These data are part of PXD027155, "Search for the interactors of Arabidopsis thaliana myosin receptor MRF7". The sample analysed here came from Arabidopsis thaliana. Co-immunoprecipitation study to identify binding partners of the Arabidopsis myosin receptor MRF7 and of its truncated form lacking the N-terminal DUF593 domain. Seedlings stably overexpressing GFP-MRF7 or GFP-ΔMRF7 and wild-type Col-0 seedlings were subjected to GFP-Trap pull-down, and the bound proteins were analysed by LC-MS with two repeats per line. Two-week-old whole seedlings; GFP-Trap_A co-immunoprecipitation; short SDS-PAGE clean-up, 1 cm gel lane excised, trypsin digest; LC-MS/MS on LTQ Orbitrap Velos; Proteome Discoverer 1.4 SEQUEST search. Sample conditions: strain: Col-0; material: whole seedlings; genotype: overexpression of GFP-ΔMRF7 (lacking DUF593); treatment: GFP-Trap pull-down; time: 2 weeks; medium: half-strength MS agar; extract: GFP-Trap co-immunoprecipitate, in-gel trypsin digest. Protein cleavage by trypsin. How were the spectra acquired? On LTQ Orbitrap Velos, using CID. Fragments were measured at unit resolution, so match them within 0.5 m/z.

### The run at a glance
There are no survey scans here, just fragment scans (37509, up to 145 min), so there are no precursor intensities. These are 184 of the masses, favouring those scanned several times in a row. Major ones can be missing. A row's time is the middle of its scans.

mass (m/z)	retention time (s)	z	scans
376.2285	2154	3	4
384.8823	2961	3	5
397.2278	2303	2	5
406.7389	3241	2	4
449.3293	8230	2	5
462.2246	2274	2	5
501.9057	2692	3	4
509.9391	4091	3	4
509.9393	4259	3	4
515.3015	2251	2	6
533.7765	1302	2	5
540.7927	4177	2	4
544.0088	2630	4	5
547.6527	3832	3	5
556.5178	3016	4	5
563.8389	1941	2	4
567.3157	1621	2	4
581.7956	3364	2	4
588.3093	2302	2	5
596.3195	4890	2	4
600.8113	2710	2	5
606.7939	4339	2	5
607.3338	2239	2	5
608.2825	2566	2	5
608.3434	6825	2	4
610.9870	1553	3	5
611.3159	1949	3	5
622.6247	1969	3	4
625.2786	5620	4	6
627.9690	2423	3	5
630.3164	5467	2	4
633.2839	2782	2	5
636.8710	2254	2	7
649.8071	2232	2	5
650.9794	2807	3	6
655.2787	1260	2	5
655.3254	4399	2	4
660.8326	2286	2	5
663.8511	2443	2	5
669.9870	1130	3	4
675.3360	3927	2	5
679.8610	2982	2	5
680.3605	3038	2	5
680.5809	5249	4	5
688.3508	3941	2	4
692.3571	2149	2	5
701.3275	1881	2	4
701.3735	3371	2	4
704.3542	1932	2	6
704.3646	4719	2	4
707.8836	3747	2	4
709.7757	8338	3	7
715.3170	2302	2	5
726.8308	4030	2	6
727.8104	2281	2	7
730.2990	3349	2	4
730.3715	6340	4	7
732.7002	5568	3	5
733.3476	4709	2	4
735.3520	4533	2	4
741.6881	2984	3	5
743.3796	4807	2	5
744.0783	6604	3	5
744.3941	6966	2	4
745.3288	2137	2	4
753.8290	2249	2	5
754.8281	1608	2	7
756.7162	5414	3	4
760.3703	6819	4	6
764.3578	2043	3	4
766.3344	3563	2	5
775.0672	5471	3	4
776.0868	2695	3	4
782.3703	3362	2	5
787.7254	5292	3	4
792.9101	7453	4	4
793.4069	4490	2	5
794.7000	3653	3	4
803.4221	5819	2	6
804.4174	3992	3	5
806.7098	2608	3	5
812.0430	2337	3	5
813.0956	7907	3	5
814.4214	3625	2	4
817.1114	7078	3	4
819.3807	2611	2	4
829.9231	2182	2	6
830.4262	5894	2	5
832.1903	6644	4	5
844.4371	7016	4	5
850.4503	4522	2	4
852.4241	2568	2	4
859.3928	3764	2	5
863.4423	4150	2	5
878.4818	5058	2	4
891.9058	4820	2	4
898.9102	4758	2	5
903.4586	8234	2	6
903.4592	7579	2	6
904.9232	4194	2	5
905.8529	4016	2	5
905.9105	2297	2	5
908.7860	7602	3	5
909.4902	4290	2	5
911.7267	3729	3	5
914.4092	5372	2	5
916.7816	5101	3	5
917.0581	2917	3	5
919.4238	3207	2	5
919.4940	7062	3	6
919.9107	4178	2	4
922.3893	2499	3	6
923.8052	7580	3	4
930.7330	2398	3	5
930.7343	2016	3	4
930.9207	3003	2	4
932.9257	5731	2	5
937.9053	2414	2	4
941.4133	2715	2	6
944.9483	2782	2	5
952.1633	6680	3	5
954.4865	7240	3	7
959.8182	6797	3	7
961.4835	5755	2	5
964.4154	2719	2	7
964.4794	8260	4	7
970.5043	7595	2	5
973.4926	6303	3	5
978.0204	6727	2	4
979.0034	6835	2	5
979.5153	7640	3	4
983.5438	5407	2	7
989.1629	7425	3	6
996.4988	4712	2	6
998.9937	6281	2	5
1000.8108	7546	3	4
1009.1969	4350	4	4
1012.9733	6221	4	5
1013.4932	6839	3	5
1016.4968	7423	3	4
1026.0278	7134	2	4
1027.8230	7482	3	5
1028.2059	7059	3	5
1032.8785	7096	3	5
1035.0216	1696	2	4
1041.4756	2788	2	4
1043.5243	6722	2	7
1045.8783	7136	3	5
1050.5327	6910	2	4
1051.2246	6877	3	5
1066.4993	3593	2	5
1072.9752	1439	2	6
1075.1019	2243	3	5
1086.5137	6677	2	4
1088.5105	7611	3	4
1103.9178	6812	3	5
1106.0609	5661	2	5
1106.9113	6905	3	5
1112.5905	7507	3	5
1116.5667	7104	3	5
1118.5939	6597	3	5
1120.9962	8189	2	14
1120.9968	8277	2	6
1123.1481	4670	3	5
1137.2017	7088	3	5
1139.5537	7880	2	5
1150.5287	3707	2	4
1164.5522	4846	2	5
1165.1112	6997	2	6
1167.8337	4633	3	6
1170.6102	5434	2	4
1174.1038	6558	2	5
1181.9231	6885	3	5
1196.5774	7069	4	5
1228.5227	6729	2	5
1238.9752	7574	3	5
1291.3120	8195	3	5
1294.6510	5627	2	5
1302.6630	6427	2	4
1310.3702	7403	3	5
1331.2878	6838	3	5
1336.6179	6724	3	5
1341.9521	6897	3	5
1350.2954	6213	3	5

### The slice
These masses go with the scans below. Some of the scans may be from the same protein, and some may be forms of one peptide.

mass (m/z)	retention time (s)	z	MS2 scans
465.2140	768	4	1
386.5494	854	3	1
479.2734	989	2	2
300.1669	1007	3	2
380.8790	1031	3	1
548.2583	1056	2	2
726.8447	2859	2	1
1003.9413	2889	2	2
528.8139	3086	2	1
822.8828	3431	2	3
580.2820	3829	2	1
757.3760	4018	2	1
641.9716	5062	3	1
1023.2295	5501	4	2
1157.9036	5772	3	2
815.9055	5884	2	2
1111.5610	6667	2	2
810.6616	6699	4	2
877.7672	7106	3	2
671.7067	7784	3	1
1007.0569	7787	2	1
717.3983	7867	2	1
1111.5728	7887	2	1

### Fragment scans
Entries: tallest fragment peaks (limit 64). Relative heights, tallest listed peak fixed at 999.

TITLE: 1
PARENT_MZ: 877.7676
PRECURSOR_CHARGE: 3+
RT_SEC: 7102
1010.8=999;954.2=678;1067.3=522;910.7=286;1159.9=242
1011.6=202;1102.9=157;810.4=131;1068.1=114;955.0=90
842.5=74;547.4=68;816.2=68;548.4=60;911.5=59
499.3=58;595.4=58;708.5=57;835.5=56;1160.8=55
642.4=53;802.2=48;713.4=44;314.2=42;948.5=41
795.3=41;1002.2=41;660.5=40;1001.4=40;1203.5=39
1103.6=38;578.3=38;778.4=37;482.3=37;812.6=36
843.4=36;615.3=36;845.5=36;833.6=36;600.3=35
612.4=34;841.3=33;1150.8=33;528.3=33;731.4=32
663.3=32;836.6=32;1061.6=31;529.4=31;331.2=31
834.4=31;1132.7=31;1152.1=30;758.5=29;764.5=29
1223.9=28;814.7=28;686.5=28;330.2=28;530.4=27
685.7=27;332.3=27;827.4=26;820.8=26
Interpretation: NAQNAILSGC(+57.02)SAGALAAILHC(+57.02)DTFR
Assignment confidence: 99%
Alternatives: n/a
Protein: Pectin acetylesterase 7 (PAE7, Q940J8)
Fragment annotation: 835.5 = y6, 948.5 = y7, 1061.6 = y8, 1132.7 = y9, 758.5 = y14 2+, 910.7 = y17 2+, 954.2 = y18 2+, 1010.8 = y19 2+, 1067.3 = y20 2+, 1102.9 = y21 2+, 1159.9 = y22 2+, 1223.9 = y23 2+, 314.2 = b3, 499.3 = b5, 612.4 = b6, 812.6 = b8, 810.4 = y23-H2O 3+, 595.4 = b6-NH3, 708.5 = b7-NH3, 836.6 = y6 iso1

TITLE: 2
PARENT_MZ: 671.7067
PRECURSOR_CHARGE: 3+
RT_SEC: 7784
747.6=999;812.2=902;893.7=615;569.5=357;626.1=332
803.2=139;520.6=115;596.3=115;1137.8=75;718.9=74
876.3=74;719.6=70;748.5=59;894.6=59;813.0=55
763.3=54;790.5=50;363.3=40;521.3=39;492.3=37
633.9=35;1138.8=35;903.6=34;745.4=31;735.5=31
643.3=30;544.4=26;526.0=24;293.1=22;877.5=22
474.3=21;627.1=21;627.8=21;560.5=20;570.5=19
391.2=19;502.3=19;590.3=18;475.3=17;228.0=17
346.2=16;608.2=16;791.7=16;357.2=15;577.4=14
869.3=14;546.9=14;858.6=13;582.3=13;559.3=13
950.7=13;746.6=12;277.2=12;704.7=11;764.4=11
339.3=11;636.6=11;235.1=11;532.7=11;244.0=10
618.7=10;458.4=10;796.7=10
Interpretation: GGLYEGWLPHLFVGNLLK
Assignment confidence: 99%
Alternatives: n/a
Protein: Glycerate dehydrogenase HPR, peroxisomal (HPR, Q9C9W5)
Fragment annotation: 544.4 = y5, 643.3 = y6, 790.5 = y7, 903.6 = y8, 1137.8 = y10, 569.5 = y10 2+, 626.1 = y11 2+, 718.9 = y12 2+, 747.6 = y13 2+, 812.2 = y14 2+, 893.7 = y15 2+, 596.3 = y15 3+, 633.9 = y16 3+, 763.3 = b7, 876.3 = b8, 803.2 = y14-H2O 2+, 745.4 = b7-H2O, 363.3 = a4, 492.3 = a5, 520.6 = y9 2+ or b5, 764.4 = b7 iso1, 791.7 = y7 iso1, 1138.8 = y10 iso1

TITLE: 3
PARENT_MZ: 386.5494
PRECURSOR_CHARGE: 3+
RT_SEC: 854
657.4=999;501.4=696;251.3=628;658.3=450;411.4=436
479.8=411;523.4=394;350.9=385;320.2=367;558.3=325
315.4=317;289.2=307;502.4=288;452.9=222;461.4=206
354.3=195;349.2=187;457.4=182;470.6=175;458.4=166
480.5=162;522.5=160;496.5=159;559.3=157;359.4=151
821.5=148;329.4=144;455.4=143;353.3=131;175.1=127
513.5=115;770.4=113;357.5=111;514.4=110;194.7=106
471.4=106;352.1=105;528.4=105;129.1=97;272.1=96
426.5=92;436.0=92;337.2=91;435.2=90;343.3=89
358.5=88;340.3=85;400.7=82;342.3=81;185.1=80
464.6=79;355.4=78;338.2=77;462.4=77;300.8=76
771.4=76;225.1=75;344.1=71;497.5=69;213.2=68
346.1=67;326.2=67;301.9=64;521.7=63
Interpretation: KNEEGVIVNR
Assignment confidence: 85%
Alternatives: n/a
Protein: Ferredoxin--NADP reductase, leaf isozyme 2, chloroplastic (LFNR2, Q8W493)
Fragment annotation: 175.1 = y1, 289.2 = y2, 194.7 = y3 2+, 501.4 = y4, 300.8 = y5 2+, 558.3 = b5, 770.4 = b7, 272.1 = y2-NH3, 225.1 = b2-H2O, 251.3 = b4 2+ or y4 2+, 329.4 = y6 2+ or b6 2+, 657.4 = b6 or y6, 502.4 = y4 iso1, 559.3 = b5 iso1

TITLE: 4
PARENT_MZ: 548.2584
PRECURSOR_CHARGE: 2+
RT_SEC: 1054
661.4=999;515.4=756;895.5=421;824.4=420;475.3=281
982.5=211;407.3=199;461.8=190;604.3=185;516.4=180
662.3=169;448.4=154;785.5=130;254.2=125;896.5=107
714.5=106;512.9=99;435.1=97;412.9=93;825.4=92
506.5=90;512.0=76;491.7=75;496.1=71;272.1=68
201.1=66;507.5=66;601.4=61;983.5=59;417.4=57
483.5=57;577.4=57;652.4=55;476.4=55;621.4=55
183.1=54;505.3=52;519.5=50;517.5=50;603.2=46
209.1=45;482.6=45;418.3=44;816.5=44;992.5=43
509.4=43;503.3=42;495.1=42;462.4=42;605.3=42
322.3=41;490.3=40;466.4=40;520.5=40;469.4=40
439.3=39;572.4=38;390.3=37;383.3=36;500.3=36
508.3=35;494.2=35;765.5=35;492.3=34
Interpretation: ISAYGEGNER
Assignment confidence: 99%
Alternatives: n/a
Protein: Glutamine synthetase, chloroplastic/mitochondrial (GLN2, Q43127) (or a close relative)
Fragment annotation: 475.3 = y4, 604.3 = y5, 661.4 = y6, 824.4 = y7, 412.9 = y7 2+, 895.5 = y8, 448.4 = y8 2+, 982.5 = y9, 201.1 = b2, 492.3 = b5, 621.4 = b6, 183.1 = b2-H2O, 254.2 = b3-H2O, 417.4 = b4-H2O, 407.3 = a4, 476.4 = y4 iso1, 605.3 = y5 iso1, 662.3 = y6 iso1, 825.4 = y7 iso1, 896.5 = y8 iso1, 983.5 = y9 iso1

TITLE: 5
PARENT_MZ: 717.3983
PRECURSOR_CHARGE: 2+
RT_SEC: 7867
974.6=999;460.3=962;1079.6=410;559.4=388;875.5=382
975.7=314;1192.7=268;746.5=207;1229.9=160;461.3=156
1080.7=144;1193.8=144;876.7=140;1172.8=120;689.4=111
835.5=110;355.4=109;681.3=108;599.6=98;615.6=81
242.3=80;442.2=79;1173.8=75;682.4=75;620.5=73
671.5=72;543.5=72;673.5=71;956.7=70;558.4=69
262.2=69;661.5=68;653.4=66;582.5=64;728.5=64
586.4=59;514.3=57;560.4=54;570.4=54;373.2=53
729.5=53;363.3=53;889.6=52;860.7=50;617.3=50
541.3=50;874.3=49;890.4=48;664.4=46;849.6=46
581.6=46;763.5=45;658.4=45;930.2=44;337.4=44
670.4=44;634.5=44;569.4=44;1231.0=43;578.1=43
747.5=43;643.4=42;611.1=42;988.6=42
Interpretation: LKLPFFEVPTGW
Assignment confidence: 99%
Alternatives: n/a
Protein: Phosphoglucomutase, chloroplastic (PGMP, Q9SCY0)
Fragment annotation: 262.2 = y2, 363.3 = y3, 460.3 = y4, 559.4 = y5, 835.5 = y7, 1079.6 = y9, 1192.7 = y10, 242.3 = b2, 355.4 = b3, 599.6 = b5, 746.5 = b6, 875.5 = b7, 974.6 = b8, 1172.8 = b10, 1229.9 = b11, 615.6 = b11 2+, 442.2 = y4-H2O, 541.3 = y5-H2O, 670.4 = y6-H2O, 337.4 = b3-H2O, 581.6 = b5-H2O, 582.5 = b5-NH3, 728.5 = b6-H2O, 956.7 = b8-H2O, 461.3 = y4 iso1, 560.4 = y5 iso1, 747.5 = b6 iso1, 876.7 = b7 iso1, 975.7 = b8 iso1, 1080.7 = y9 iso1, 1173.8 = b10 iso1, 1193.8 = y10 iso1, 1231.0 = b11 iso1

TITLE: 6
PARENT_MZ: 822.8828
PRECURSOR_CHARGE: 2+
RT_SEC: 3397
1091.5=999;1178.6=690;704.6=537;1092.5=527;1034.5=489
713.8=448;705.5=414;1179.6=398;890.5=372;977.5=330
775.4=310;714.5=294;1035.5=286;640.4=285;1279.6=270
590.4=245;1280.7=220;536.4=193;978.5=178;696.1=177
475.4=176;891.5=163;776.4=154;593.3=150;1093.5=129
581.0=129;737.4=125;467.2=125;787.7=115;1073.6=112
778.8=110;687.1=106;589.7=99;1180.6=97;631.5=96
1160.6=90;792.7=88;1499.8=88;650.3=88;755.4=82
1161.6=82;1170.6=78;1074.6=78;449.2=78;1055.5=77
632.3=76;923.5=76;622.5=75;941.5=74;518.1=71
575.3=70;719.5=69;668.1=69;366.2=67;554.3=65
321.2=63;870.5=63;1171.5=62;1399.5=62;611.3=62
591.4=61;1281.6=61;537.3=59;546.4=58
Interpretation: AFFTSGGSDANDTQVK
Assignment confidence: 99%
Alternatives: n/a
Protein: Gamma-aminobutyrate transaminase POP2, mitochondrial (POP2, Q94CE5)
Fragment annotation: 475.4 = y4, 590.4 = y5, 704.6 = y6, 775.4 = y7, 890.5 = y8, 977.5 = y9, 1034.5 = y10, 1091.5 = y11, 546.4 = y11 2+, 1178.6 = y12, 1279.6 = y13, 713.8 = y14 2+, 787.7 = y15 2+, 366.2 = b3, 467.2 = b4, 554.3 = b5, 611.3 = b6, 755.4 = b8, 870.5 = b9, 941.5 = b10, 1055.5 = b11, 1170.6 = b12, 1399.5 = b14, 1073.6 = y11-H2O, 1160.6 = y12-H2O, 581.0 = y12-H2O 2+, 631.5 = y13-H2O 2+, 449.2 = b4-H2O, 536.4 = b5-H2O, 593.3 = b6-H2O, 650.3 = b7-H2O, 737.4 = b8-H2O, 923.5 = b10-H2O, 640.4 = y13 2+ or a7, 537.3 = b5-H2O iso1, 591.4 = y5 iso1, 776.4 = y7 iso1, 891.5 = y8 iso1, 978.5 = y9 iso1, 1035.5 = y10 iso1, 1092.5 = y11 iso1, 1161.6 = y12-H2O iso1, 1171.5 = b12 iso1, 1179.6 = y12 iso1, 1280.7 = y13 iso1

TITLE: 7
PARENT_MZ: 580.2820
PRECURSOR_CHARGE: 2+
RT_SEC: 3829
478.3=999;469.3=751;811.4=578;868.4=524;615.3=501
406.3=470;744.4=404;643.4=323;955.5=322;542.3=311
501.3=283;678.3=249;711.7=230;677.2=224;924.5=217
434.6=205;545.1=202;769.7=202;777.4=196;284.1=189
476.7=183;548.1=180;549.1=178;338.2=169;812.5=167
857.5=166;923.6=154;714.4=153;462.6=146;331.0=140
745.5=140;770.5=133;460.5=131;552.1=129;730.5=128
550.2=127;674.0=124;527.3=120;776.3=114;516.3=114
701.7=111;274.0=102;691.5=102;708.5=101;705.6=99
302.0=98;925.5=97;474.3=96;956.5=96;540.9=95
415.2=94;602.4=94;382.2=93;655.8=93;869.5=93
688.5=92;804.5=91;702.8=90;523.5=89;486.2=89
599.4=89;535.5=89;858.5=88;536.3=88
Interpretation: GFSGPVNYYR
Assignment confidence: 99%
Alternatives: n/a
Protein: soluble epoxide hydrolase (AT9943_LOCUS7772, A0A7G2EFD3)
Fragment annotation: 338.2 = y2, 501.3 = y3, 615.3 = y4, 714.4 = y5, 811.4 = y6, 406.3 = y6 2+, 868.4 = y7, 955.5 = y8, 478.3 = y8 2+, 812.5 = y6 iso1, 869.5 = y7 iso1, 956.5 = y8 iso1

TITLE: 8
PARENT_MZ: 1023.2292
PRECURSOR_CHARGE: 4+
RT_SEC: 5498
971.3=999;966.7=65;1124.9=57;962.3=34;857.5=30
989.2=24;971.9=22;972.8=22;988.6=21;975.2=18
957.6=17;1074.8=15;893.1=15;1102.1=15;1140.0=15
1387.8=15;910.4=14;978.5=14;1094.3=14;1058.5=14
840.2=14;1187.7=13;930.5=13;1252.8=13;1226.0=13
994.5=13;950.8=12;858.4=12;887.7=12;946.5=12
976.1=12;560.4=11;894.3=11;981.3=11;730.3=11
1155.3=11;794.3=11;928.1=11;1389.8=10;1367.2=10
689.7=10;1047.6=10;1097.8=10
Interpretation: TFVLPTDFPHDYGFM(+15.99)M(+15.99)GGTGRSGKVENFVTSSTTMSR
Assignment confidence: 35%
Alternatives: TFVLPTDFPHDYGFM(+15.99)MGGTGRSGKVENFVTSSTTM(+15.99)SR - 15%; TFVLPTDFPHDYGFMM(+15.99)GGTGRSGKVENFVTSSTTM(+15.99)SR - 10%
Protein: hypothetical protein (AT9943_LOCUS13418, A0A7G2EW33), if the peptide is right
Fragment annotation for the leading candidate: 966.7 = b16 2+

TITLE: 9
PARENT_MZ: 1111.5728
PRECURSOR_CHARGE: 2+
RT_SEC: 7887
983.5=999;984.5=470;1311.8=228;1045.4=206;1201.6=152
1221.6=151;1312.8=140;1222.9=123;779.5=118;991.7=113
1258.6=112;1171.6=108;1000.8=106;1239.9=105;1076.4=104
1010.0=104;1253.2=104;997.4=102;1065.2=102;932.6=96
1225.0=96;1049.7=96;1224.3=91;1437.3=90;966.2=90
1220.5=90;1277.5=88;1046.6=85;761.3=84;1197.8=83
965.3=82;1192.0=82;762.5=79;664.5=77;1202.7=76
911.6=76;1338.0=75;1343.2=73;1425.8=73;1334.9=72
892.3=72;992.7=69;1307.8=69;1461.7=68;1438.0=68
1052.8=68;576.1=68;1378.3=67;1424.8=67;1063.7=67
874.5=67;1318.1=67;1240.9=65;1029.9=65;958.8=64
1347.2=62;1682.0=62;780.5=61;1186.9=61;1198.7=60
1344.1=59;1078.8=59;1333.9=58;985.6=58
Interpretation: LVSAAVEQLNTLPFYHSFW
Assignment confidence: 90%
Alternatives: n/a
Protein: Gamma-aminobutyrate transaminase POP2, mitochondrial (POP2, Q94CE5)
Fragment annotation: 983.5 = y7, 1197.8 = y9, 1311.8 = y10, 1424.8 = y11, 1682.0 = y13, 911.6 = b9, 1239.9 = b12, 984.5 = y7 iso1, 1198.7 = y9 iso1, 1240.9 = b12 iso1, 1312.8 = y10 iso1, 1425.8 = y11 iso1

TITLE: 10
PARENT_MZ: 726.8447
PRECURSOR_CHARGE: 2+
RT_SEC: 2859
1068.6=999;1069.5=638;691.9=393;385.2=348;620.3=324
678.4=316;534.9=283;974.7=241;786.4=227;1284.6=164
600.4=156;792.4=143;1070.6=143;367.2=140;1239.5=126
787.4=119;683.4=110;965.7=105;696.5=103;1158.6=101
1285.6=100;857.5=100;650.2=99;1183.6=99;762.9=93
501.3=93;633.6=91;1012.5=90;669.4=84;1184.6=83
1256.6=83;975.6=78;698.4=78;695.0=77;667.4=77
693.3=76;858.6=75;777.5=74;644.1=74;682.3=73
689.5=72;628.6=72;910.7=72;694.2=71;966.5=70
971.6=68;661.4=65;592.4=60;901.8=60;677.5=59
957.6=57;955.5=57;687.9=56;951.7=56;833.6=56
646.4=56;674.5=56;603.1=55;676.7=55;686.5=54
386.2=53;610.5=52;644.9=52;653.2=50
Interpretation: PATDPNAGEVYYR
Assignment confidence: 99%
Alternatives: n/a
Protein: Alpha/beta-Hydrolases superfamily protein (C7A10.830, O23227)
Fragment annotation: 501.3 = y3, 600.4 = y4, 786.4 = y6, 857.5 = y7, 971.6 = y8, 1068.6 = y9, 534.9 = y9 2+, 1183.6 = y10, 592.4 = y10 2+, 1284.6 = y11, 678.4 = y12 2+, 385.2 = b4, 667.4 = b7, 669.4 = y12-H2O 2+, 367.2 = b4-H2O, 386.2 = b4 iso1, 787.4 = y6 iso1, 1069.5 = y9 iso1, 1184.6 = y10 iso1, 1285.6 = y11 iso1

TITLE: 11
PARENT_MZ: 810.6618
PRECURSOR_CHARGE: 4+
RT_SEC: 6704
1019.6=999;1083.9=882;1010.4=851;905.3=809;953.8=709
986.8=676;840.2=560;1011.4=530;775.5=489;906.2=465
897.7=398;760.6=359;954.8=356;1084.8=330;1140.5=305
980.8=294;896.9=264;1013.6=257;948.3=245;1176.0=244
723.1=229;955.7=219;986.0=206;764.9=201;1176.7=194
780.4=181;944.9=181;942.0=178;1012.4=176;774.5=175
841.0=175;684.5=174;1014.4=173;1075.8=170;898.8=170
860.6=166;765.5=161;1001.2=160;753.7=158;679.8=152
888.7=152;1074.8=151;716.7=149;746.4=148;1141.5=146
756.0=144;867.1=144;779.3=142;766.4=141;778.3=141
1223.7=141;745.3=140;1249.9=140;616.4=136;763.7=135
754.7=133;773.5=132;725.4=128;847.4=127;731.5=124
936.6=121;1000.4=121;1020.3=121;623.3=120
Interpretation: ALVDENTFAIFIINPHNPNGNTYSEAHLK
Assignment confidence: 99%
Alternatives: n/a
Protein: Cystine lyase CORI3 (CORI3, Q9SUR6)
Fragment annotation: 684.5 = y6, 847.4 = y7, 840.2 = y15 2+, 896.9 = y16 2+, 953.8 = y17 2+, 1010.4 = y18 2+, 1083.9 = y19 2+, 1140.5 = y20 2+, 760.6 = y20 3+, 1019.6 = y27 3+, 725.4 = b7-H2O

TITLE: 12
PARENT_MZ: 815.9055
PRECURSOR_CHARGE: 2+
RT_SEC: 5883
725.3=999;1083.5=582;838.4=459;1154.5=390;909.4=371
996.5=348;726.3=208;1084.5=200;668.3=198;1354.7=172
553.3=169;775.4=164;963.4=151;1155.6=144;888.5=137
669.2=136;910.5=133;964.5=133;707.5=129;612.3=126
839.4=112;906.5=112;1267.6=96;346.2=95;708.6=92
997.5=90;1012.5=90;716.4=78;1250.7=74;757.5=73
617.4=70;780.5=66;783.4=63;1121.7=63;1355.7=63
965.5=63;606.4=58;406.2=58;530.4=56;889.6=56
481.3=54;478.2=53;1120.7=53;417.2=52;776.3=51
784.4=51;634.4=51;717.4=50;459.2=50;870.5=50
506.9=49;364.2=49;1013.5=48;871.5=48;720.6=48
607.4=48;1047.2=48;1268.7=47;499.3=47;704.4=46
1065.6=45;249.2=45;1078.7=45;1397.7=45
Interpretation: LYSIASSAIGDFGDSK
Assignment confidence: 99%
Alternatives: n/a
Protein: Ferredoxin--NADP reductase, leaf isozyme 1, chloroplastic (LFNR1, Q9FKW6)
Fragment annotation: 406.2 = y4, 553.3 = y5, 668.3 = y6, 725.3 = y7, 838.4 = y8, 909.4 = y9, 996.5 = y10, 1083.5 = y11, 1154.5 = y12, 1267.6 = y13, 634.4 = y13 2+, 1354.7 = y14, 364.2 = b3, 906.5 = b9, 963.4 = b10, 1078.7 = b11, 1397.7 = b14, 1065.6 = y11-H2O, 1250.7 = y13-NH3, 346.2 = b3-H2O, 459.2 = b4-H2O, 530.4 = b5-H2O, 617.4 = b6-H2O, 704.4 = b7-H2O, 775.4 = b8-H2O, 888.5 = b9-H2O, 249.2 = a2, 726.3 = y7 iso1, 776.3 = b8-H2O iso1, 839.4 = y8 iso1, 889.6 = b9-H2O iso1, 910.5 = y9 iso1, 997.5 = y10 iso1, 1084.5 = y11 iso1, 1155.6 = y12 iso1, 1268.7 = y13 iso1, 1355.7 = y14 iso1

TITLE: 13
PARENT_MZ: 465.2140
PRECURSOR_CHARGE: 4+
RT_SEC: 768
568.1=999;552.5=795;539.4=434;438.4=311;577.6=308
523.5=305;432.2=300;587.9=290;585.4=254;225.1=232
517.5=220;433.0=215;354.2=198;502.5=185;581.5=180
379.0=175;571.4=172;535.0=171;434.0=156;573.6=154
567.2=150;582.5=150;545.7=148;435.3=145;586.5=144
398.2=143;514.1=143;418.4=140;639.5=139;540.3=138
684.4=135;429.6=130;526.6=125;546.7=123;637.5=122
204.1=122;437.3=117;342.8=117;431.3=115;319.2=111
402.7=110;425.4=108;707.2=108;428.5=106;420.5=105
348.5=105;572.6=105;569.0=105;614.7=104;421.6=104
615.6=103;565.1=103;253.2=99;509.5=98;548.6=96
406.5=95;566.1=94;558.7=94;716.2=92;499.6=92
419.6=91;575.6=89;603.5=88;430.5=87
Interpretation: SHEVKDEGYEVEHDGK
Assignment confidence: 99%
Alternatives: n/a
Protein: Serine/threonine-protein phosphatase 5 (PAPP5, Q84XU2)
Fragment annotation: 204.1 = y2, 319.2 = y3, 585.4 = y5, 684.4 = y6, 517.5 = y9 2+, 639.5 = y11 2+, 225.1 = b2, 354.2 = b3, 581.5 = b5, 523.5 = b9 2+, 587.9 = b10 2+, 637.5 = b11 2+, 552.5 = b14 3+

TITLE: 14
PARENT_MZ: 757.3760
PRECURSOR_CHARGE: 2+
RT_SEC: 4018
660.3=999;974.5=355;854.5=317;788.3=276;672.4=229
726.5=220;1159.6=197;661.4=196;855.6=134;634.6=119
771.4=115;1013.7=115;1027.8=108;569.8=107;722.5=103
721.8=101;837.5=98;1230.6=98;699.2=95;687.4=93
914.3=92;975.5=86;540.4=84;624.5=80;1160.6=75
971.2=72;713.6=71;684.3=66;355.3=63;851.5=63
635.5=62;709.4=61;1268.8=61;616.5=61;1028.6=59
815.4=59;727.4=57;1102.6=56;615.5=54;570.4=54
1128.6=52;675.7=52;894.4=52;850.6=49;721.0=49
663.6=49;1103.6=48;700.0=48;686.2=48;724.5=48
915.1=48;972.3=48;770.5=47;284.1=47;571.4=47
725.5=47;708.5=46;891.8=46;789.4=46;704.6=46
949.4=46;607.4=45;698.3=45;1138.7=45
Interpretation: AVIAGQWQPSDADR
Assignment confidence: 99%
Alternatives: n/a
Protein: Basic endochitinase B (CHI-B, P19171)
Fragment annotation: 660.3 = y6, 788.3 = y7, 974.5 = y8, 1102.6 = y9, 1159.6 = y10, 1230.6 = y11, 672.4 = y12 2+, 721.8 = y13 2+, 284.1 = b3, 355.3 = b4, 540.4 = b6, 726.5 = b7, 854.5 = b8, 770.5 = y7-H2O, 771.4 = y7-NH3, 708.5 = b7-H2O, 709.4 = b7-NH3, 837.5 = b8-NH3, 661.4 = y6 iso1, 727.4 = b7 iso1, 789.4 = y7 iso1, 855.6 = b8 iso1, 975.5 = y8 iso1, 1103.6 = y9 iso1, 1160.6 = y10 iso1

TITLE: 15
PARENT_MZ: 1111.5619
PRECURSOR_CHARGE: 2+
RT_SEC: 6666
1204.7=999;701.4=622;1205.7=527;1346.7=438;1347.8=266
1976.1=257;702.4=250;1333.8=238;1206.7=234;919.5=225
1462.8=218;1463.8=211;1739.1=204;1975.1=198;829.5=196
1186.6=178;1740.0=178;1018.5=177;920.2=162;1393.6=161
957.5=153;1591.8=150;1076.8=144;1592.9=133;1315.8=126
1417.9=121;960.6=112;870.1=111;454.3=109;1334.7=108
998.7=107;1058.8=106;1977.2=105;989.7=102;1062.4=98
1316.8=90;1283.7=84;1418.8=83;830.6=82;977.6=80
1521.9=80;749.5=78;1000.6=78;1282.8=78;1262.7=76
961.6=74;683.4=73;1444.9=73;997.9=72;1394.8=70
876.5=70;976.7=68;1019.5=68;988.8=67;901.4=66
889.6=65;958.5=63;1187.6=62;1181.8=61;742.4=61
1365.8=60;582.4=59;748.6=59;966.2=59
Interpretation: VGLDVFEEEPFMKPGLADTK
Assignment confidence: 99%
Alternatives: n/a
Protein: Glycerate dehydrogenase HPR, peroxisomal (HPR, Q9C9W5)
Fragment annotation: 701.4 = y7, 829.5 = y8, 960.6 = y9, 1204.7 = y11, 1333.8 = y12, 1462.8 = y13, 1591.8 = y14, 870.1 = y15 2+, 919.5 = y16 2+, 1062.4 = y19 2+, 889.6 = b8, 1018.5 = b9, 1262.7 = b11, 1393.6 = b12, 1521.9 = b13, 1975.1 = b18, 683.4 = y7-H2O, 1186.6 = y11-H2O, 1444.9 = y13-H2O, 742.4 = b7-H2O, 1000.6 = b9-H2O, 702.4 = y7 iso1, 830.6 = y8 iso1, 961.6 = y9 iso1, 1019.5 = b9 iso1, 1205.7 = y11 iso1, 1334.7 = y12 iso1, 1463.8 = y13 iso1, 1592.9 = y14 iso1, 1976.1 = b18 iso1

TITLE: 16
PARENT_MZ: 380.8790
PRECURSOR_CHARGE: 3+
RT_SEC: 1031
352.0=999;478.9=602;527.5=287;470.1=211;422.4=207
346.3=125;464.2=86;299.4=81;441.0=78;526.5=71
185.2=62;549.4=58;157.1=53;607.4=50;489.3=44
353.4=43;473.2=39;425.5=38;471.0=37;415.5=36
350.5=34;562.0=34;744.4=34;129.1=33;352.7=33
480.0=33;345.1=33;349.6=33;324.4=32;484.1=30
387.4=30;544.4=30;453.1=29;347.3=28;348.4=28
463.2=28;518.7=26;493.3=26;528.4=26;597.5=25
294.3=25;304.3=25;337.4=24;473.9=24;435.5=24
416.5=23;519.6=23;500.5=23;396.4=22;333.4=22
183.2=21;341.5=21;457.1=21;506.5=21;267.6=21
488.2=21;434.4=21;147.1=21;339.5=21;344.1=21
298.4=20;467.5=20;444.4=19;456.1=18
Interpretation: SPIVHNQAFK
Assignment confidence: 99%
Alternatives: n/a
Protein: Bifunctional 3-dehydroquinate dehydratase/shikimate dehydrogenase, chloroplastic (EMB3004, Q9SQT8)
Fragment annotation: 147.1 = y1, 294.3 = y2, 493.3 = y4, 607.4 = y5, 744.4 = y6, 422.4 = y7 2+, 478.9 = y8 2+, 527.5 = y9 2+, 352.0 = y9 3+, 185.2 = b2, 157.1 = a2, 470.1 = y8-H2O 2+ or y8-NH3 2+

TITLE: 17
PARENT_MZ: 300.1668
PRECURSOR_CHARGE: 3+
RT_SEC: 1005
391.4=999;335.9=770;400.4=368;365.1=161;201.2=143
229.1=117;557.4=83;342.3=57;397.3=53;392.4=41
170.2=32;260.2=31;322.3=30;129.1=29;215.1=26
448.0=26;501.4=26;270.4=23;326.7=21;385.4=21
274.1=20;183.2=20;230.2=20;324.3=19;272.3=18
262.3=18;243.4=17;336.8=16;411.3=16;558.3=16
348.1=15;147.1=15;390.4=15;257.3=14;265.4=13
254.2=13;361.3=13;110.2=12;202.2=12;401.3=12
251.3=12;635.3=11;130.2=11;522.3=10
Interpretation: VEIC(+57.02)HLK
Assignment confidence: 99%
Alternatives: n/a
Protein: Glycerate dehydrogenase HPR, peroxisomal (HPR, Q9C9W5)
Fragment annotation: 260.2 = y2, 397.3 = y3, 557.4 = y4, 335.9 = y5 2+, 400.4 = y6 2+, 229.1 = b2, 342.3 = b3, 129.1 = y1-H2O, 391.4 = y6-H2O 2+, 201.2 = a2, 558.3 = y4 iso1

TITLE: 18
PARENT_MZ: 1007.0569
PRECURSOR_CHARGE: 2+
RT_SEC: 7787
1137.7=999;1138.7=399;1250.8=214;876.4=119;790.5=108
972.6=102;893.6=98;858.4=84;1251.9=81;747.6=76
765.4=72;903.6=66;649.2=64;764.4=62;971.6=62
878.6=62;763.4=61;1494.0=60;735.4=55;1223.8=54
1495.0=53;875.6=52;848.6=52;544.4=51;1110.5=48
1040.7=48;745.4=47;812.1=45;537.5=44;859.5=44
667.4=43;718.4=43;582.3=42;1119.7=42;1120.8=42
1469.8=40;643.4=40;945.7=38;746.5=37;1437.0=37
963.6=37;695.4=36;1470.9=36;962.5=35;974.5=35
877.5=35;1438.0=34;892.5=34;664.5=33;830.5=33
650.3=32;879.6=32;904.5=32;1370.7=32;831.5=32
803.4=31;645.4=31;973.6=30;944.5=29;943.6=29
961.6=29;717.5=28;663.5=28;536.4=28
Same neutral mass as scan 2, at another charge and at about the same time. Recurring here: that scan's b7, b8, y5, y6, y7, y8, y10 and y15 2+.
Interpretation: GGLYEGWLPHLFVGNLLK
Assignment confidence: 99%
Alternatives: n/a
Protein: Glycerate dehydrogenase HPR, peroxisomal (HPR, Q9C9W5)
Fragment annotation: 544.4 = y5, 643.4 = y6, 790.5 = y7, 903.6 = y8, 1040.7 = y9, 1137.7 = y10, 1250.8 = y11, 1437.0 = y12, 893.6 = y15 2+, 763.4 = b7, 876.4 = b8, 1110.5 = b10, 1223.8 = b11, 1370.7 = b12, 1469.8 = b13, 1119.7 = y10-H2O, 745.4 = b7-H2O, 858.4 = b8-H2O, 859.5 = b8-H2O iso1, 877.5 = b8 iso1, 904.5 = y8 iso1, 1138.7 = y10 iso1, 1251.9 = y11 iso1, 1438.0 = y12 iso1, 1470.9 = b13 iso1

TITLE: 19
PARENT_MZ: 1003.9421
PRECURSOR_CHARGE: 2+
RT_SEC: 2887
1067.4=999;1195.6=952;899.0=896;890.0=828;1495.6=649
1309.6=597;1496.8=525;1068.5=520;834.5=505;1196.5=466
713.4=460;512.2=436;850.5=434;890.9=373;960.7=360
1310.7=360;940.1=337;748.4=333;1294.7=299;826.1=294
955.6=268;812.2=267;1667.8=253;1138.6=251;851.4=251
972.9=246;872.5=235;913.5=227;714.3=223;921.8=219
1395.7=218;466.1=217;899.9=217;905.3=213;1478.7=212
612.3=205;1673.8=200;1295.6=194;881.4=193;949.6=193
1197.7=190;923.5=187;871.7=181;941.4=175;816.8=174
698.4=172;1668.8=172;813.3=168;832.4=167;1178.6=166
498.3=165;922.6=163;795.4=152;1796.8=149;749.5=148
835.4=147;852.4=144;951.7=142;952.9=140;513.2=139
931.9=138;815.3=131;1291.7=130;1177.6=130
Interpretation: PIEGDWNGAGC(+57.02)HTNYSTK
Assignment confidence: 99%
Alternatives: n/a
Protein: Glutamine synthetase, chloroplastic/mitochondrial (GLN2, Q43127)
Fragment annotation: 498.3 = y4, 612.3 = y5, 713.4 = y6, 850.5 = y7, 1067.4 = y9, 1138.6 = y10, 1195.6 = y11, 1309.6 = y12, 1495.6 = y13, 748.4 = y13 2+, 1667.8 = y15, 834.5 = y15 2+, 1796.8 = y16, 899.0 = y16 2+, 955.6 = y17 2+, 512.2 = b5, 698.4 = b6, 812.2 = b7, 1294.7 = b12, 1395.7 = b13, 832.4 = y7-H2O, 1177.6 = y11-H2O, 1178.6 = y11-NH3, 1478.7 = y13-NH3, 795.4 = b7-NH3, 923.5 = b9-NH3, 513.2 = b5 iso1, 714.3 = y6 iso1, 813.3 = b7 iso1, 1068.5 = y9 iso1, 1196.5 = y11 iso1, 1295.6 = b12 iso1, 1310.7 = y12 iso1, 1496.8 = y13 iso1, 1668.8 = y15 iso1

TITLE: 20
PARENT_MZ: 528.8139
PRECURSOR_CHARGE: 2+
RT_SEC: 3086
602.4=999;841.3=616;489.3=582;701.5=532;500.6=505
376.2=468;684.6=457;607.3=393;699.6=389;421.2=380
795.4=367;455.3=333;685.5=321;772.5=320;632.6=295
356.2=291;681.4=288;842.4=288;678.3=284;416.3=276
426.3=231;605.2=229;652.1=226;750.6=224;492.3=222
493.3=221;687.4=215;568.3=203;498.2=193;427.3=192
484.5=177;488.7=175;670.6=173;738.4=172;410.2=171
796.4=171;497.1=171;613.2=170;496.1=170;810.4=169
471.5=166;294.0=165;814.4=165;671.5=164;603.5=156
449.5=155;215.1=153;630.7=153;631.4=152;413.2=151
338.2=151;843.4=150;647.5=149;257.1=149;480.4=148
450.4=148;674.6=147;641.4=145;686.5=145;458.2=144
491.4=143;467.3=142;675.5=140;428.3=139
Interpretation: VGGAAVLLSNR
Assignment confidence: 99%
Alternatives: n/a
Protein: 3-ketoacyl-CoA synthase 8 (KCS8, Q4V3C9)
Fragment annotation: 376.2 = y3, 489.3 = y4, 602.4 = y5, 701.5 = y6, 772.5 = y7, 356.2 = b5, 455.3 = b6, 568.3 = b7, 681.4 = b8, 338.2 = b5-H2O, 603.5 = y5 iso1

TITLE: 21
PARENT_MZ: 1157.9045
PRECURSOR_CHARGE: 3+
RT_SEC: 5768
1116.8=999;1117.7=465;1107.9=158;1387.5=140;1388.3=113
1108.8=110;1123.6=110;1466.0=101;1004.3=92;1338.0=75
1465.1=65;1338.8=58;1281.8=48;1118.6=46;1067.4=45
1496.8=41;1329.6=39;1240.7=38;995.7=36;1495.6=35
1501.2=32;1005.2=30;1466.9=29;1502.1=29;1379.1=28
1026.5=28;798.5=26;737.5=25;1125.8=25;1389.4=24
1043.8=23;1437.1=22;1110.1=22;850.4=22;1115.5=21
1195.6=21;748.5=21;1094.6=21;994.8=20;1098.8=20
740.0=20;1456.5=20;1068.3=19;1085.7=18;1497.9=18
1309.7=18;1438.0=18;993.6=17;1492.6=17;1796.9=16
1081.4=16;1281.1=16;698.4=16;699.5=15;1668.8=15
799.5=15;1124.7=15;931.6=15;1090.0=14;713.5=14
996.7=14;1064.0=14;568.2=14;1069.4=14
Compared with scan 19, this peptide measures about 1464.82 Da heavier. The peaks in common include that scan's y7, y9, y11, y13, y13 2+ and y16.
Interpretation: ITEQAGVVLTLDPKPIEGDWNGAGC(+57.02)HTNYSTK
Assignment confidence: 99%
Alternatives: n/a
Protein: Glutamine synthetase, chloroplastic/mitochondrial (GLN2, Q43127)
Fragment annotation: 850.4 = y7, 1067.4 = y9, 1195.6 = y11, 1495.6 = y13, 748.5 = y13 2+, 1796.9 = y16, 1004.3 = y18 2+, 1116.8 = y20 2+, 1387.5 = y25 2+, 1437.1 = y26 2+, 1043.8 = y29 3+, 798.5 = b8, 1125.8 = b11, 1240.7 = b12, 1466.0 = b14, 1107.9 = y20-H2O 2+ or b11-H2O, 799.5 = b8 iso1, 1068.3 = y9 iso1, 1466.9 = b14 iso1, 1496.8 = y13 iso1

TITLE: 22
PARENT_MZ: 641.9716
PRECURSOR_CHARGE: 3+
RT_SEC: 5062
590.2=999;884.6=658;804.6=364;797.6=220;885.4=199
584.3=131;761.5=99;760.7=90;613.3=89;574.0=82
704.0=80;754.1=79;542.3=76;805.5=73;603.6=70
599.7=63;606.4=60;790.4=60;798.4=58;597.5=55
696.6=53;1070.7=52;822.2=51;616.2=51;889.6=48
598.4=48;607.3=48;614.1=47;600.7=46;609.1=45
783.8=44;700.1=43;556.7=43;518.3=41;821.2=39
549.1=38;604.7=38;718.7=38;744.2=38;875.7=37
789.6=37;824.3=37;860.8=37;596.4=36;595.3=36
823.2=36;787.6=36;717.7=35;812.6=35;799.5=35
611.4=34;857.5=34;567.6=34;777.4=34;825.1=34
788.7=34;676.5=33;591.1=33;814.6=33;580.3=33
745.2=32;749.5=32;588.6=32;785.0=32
Interpretation: GVC(+57.02)SNFLC(+71.04)DLKPGDEAK
Assignment confidence: 70%
Alternatives: n/a
Protein: Ferredoxin--NADP reductase, leaf isozyme 1, chloroplastic (LFNR1, Q9FKW6), if the peptide is right
Fragment annotation: 616.2 = y6, 857.5 = y8, 574.0 = y10 2+, 760.7 = y13 2+, 804.6 = y14 2+, 884.6 = y15 2+, 590.2 = y15 3+, 518.3 = b5, 584.3 = y15-H2O 3+ or y15-NH3 3+

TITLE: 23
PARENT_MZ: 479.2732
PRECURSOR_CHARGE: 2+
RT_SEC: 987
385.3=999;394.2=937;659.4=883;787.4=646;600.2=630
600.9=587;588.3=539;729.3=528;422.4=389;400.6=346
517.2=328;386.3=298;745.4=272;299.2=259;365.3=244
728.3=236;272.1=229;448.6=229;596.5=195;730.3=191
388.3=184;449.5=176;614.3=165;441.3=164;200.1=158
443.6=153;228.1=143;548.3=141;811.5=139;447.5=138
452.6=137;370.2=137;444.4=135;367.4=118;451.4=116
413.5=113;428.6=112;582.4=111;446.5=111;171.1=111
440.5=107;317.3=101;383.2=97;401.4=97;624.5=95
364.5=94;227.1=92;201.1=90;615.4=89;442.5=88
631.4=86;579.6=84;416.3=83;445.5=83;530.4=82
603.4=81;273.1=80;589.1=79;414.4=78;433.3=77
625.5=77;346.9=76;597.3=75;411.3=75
Interpretation: AVQAAEAGIK
Assignment confidence: 90%
Alternatives: n/a
Fragment annotation: 317.3 = y3, 388.3 = y4, 517.2 = y5, 588.3 = y6, 659.4 = y7, 787.4 = y8, 394.2 = y8 2+, 171.1 = b2, 299.2 = b3, 370.2 = b4, 441.3 = b5, 811.5 = b9

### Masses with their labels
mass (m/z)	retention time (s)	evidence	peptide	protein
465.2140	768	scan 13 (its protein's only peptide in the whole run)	SHEVKDEGYEVEHDGK	PAPP5 (rests on one peptide)
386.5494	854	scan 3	KNEEGVIVNR	LFNR2
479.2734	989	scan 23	AVQAAEAGIK	-
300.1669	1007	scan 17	VEIC(+57.02)HLK	HPR
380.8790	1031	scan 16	SPIVHNQAFK	EMB3004
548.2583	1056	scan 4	ISAYGEGNER	GLN2 (or a close relative)
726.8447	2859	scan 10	PATDPNAGEVYYR	C7A10.830
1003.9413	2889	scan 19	PIEGDWNGAGC(+57.02)HTNYSTK	GLN2
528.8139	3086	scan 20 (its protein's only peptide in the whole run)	VGGAAVLLSNR	KCS8 (rests on one peptide)
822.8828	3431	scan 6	AFFTSGGSDANDTQVK	POP2
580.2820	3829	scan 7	GFSGPVNYYR	soluble epoxide hydrolase (A0A7G2EFD3)
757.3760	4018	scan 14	AVIAGQWQPSDADR	CHI-B
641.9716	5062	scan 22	GVC(+57.02)SNFLC(+71.04)DLKPGDEAK (uncertain)	LFNR1, if the peptide is right
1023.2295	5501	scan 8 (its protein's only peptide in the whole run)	TFVLPTDFPHDYGFM(+15.99)M(+15.99)GGTGRSGKVENFVTSSTTMSR (only a guess)	hypothetical protein (A0A7G2EW33), if the peptide is right (rests on one peptide)
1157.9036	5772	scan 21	ITEQAGVVLTLDPKPIEGDWNGAGC(+57.02)HTNYSTK	GLN2
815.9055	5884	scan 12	LYSIASSAIGDFGDSK	LFNR1
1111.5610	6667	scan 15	VGLDVFEEEPFMKPGLADTK	HPR
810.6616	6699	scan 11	ALVDENTFAIFIINPHNPNGNTYSEAHLK	CORI3
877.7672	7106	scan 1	NAQNAILSGC(+57.02)SAGALAAILHC(+57.02)DTFR	PAE7
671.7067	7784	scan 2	GGLYEGWLPHLFVGNLLK	HPR
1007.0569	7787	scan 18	GGLYEGWLPHLFVGNLLK	HPR
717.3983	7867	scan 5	LKLPFFEVPTGW	PGMP
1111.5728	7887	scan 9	LVSAAVEQLNTLPFYHSFW	POP2

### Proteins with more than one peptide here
- Scans 2, 15, 17 and 18: 3 peptides of Glycerate dehydrogenase HPR, peroxisomal (HPR, Q9C9W5). These scans cover residues 40-46, 147-164 and 294-313 of its 386 residues.
- Scans 4, 19 and 21: 3 peptides of Glutamine synthetase, chloroplastic/mitochondrial (GLN2, Q43127). These scans cover residues 282-313 and 339-348 of its 430 residues. 1 of the peptides could also come from a close relative.
- Scans 6 and 9: 2 peptides of Gamma-aminobutyrate transaminase POP2, mitochondrial (POP2, Q94CE5). These scans cover residues 108-126 and 152-167 of its 504 residues.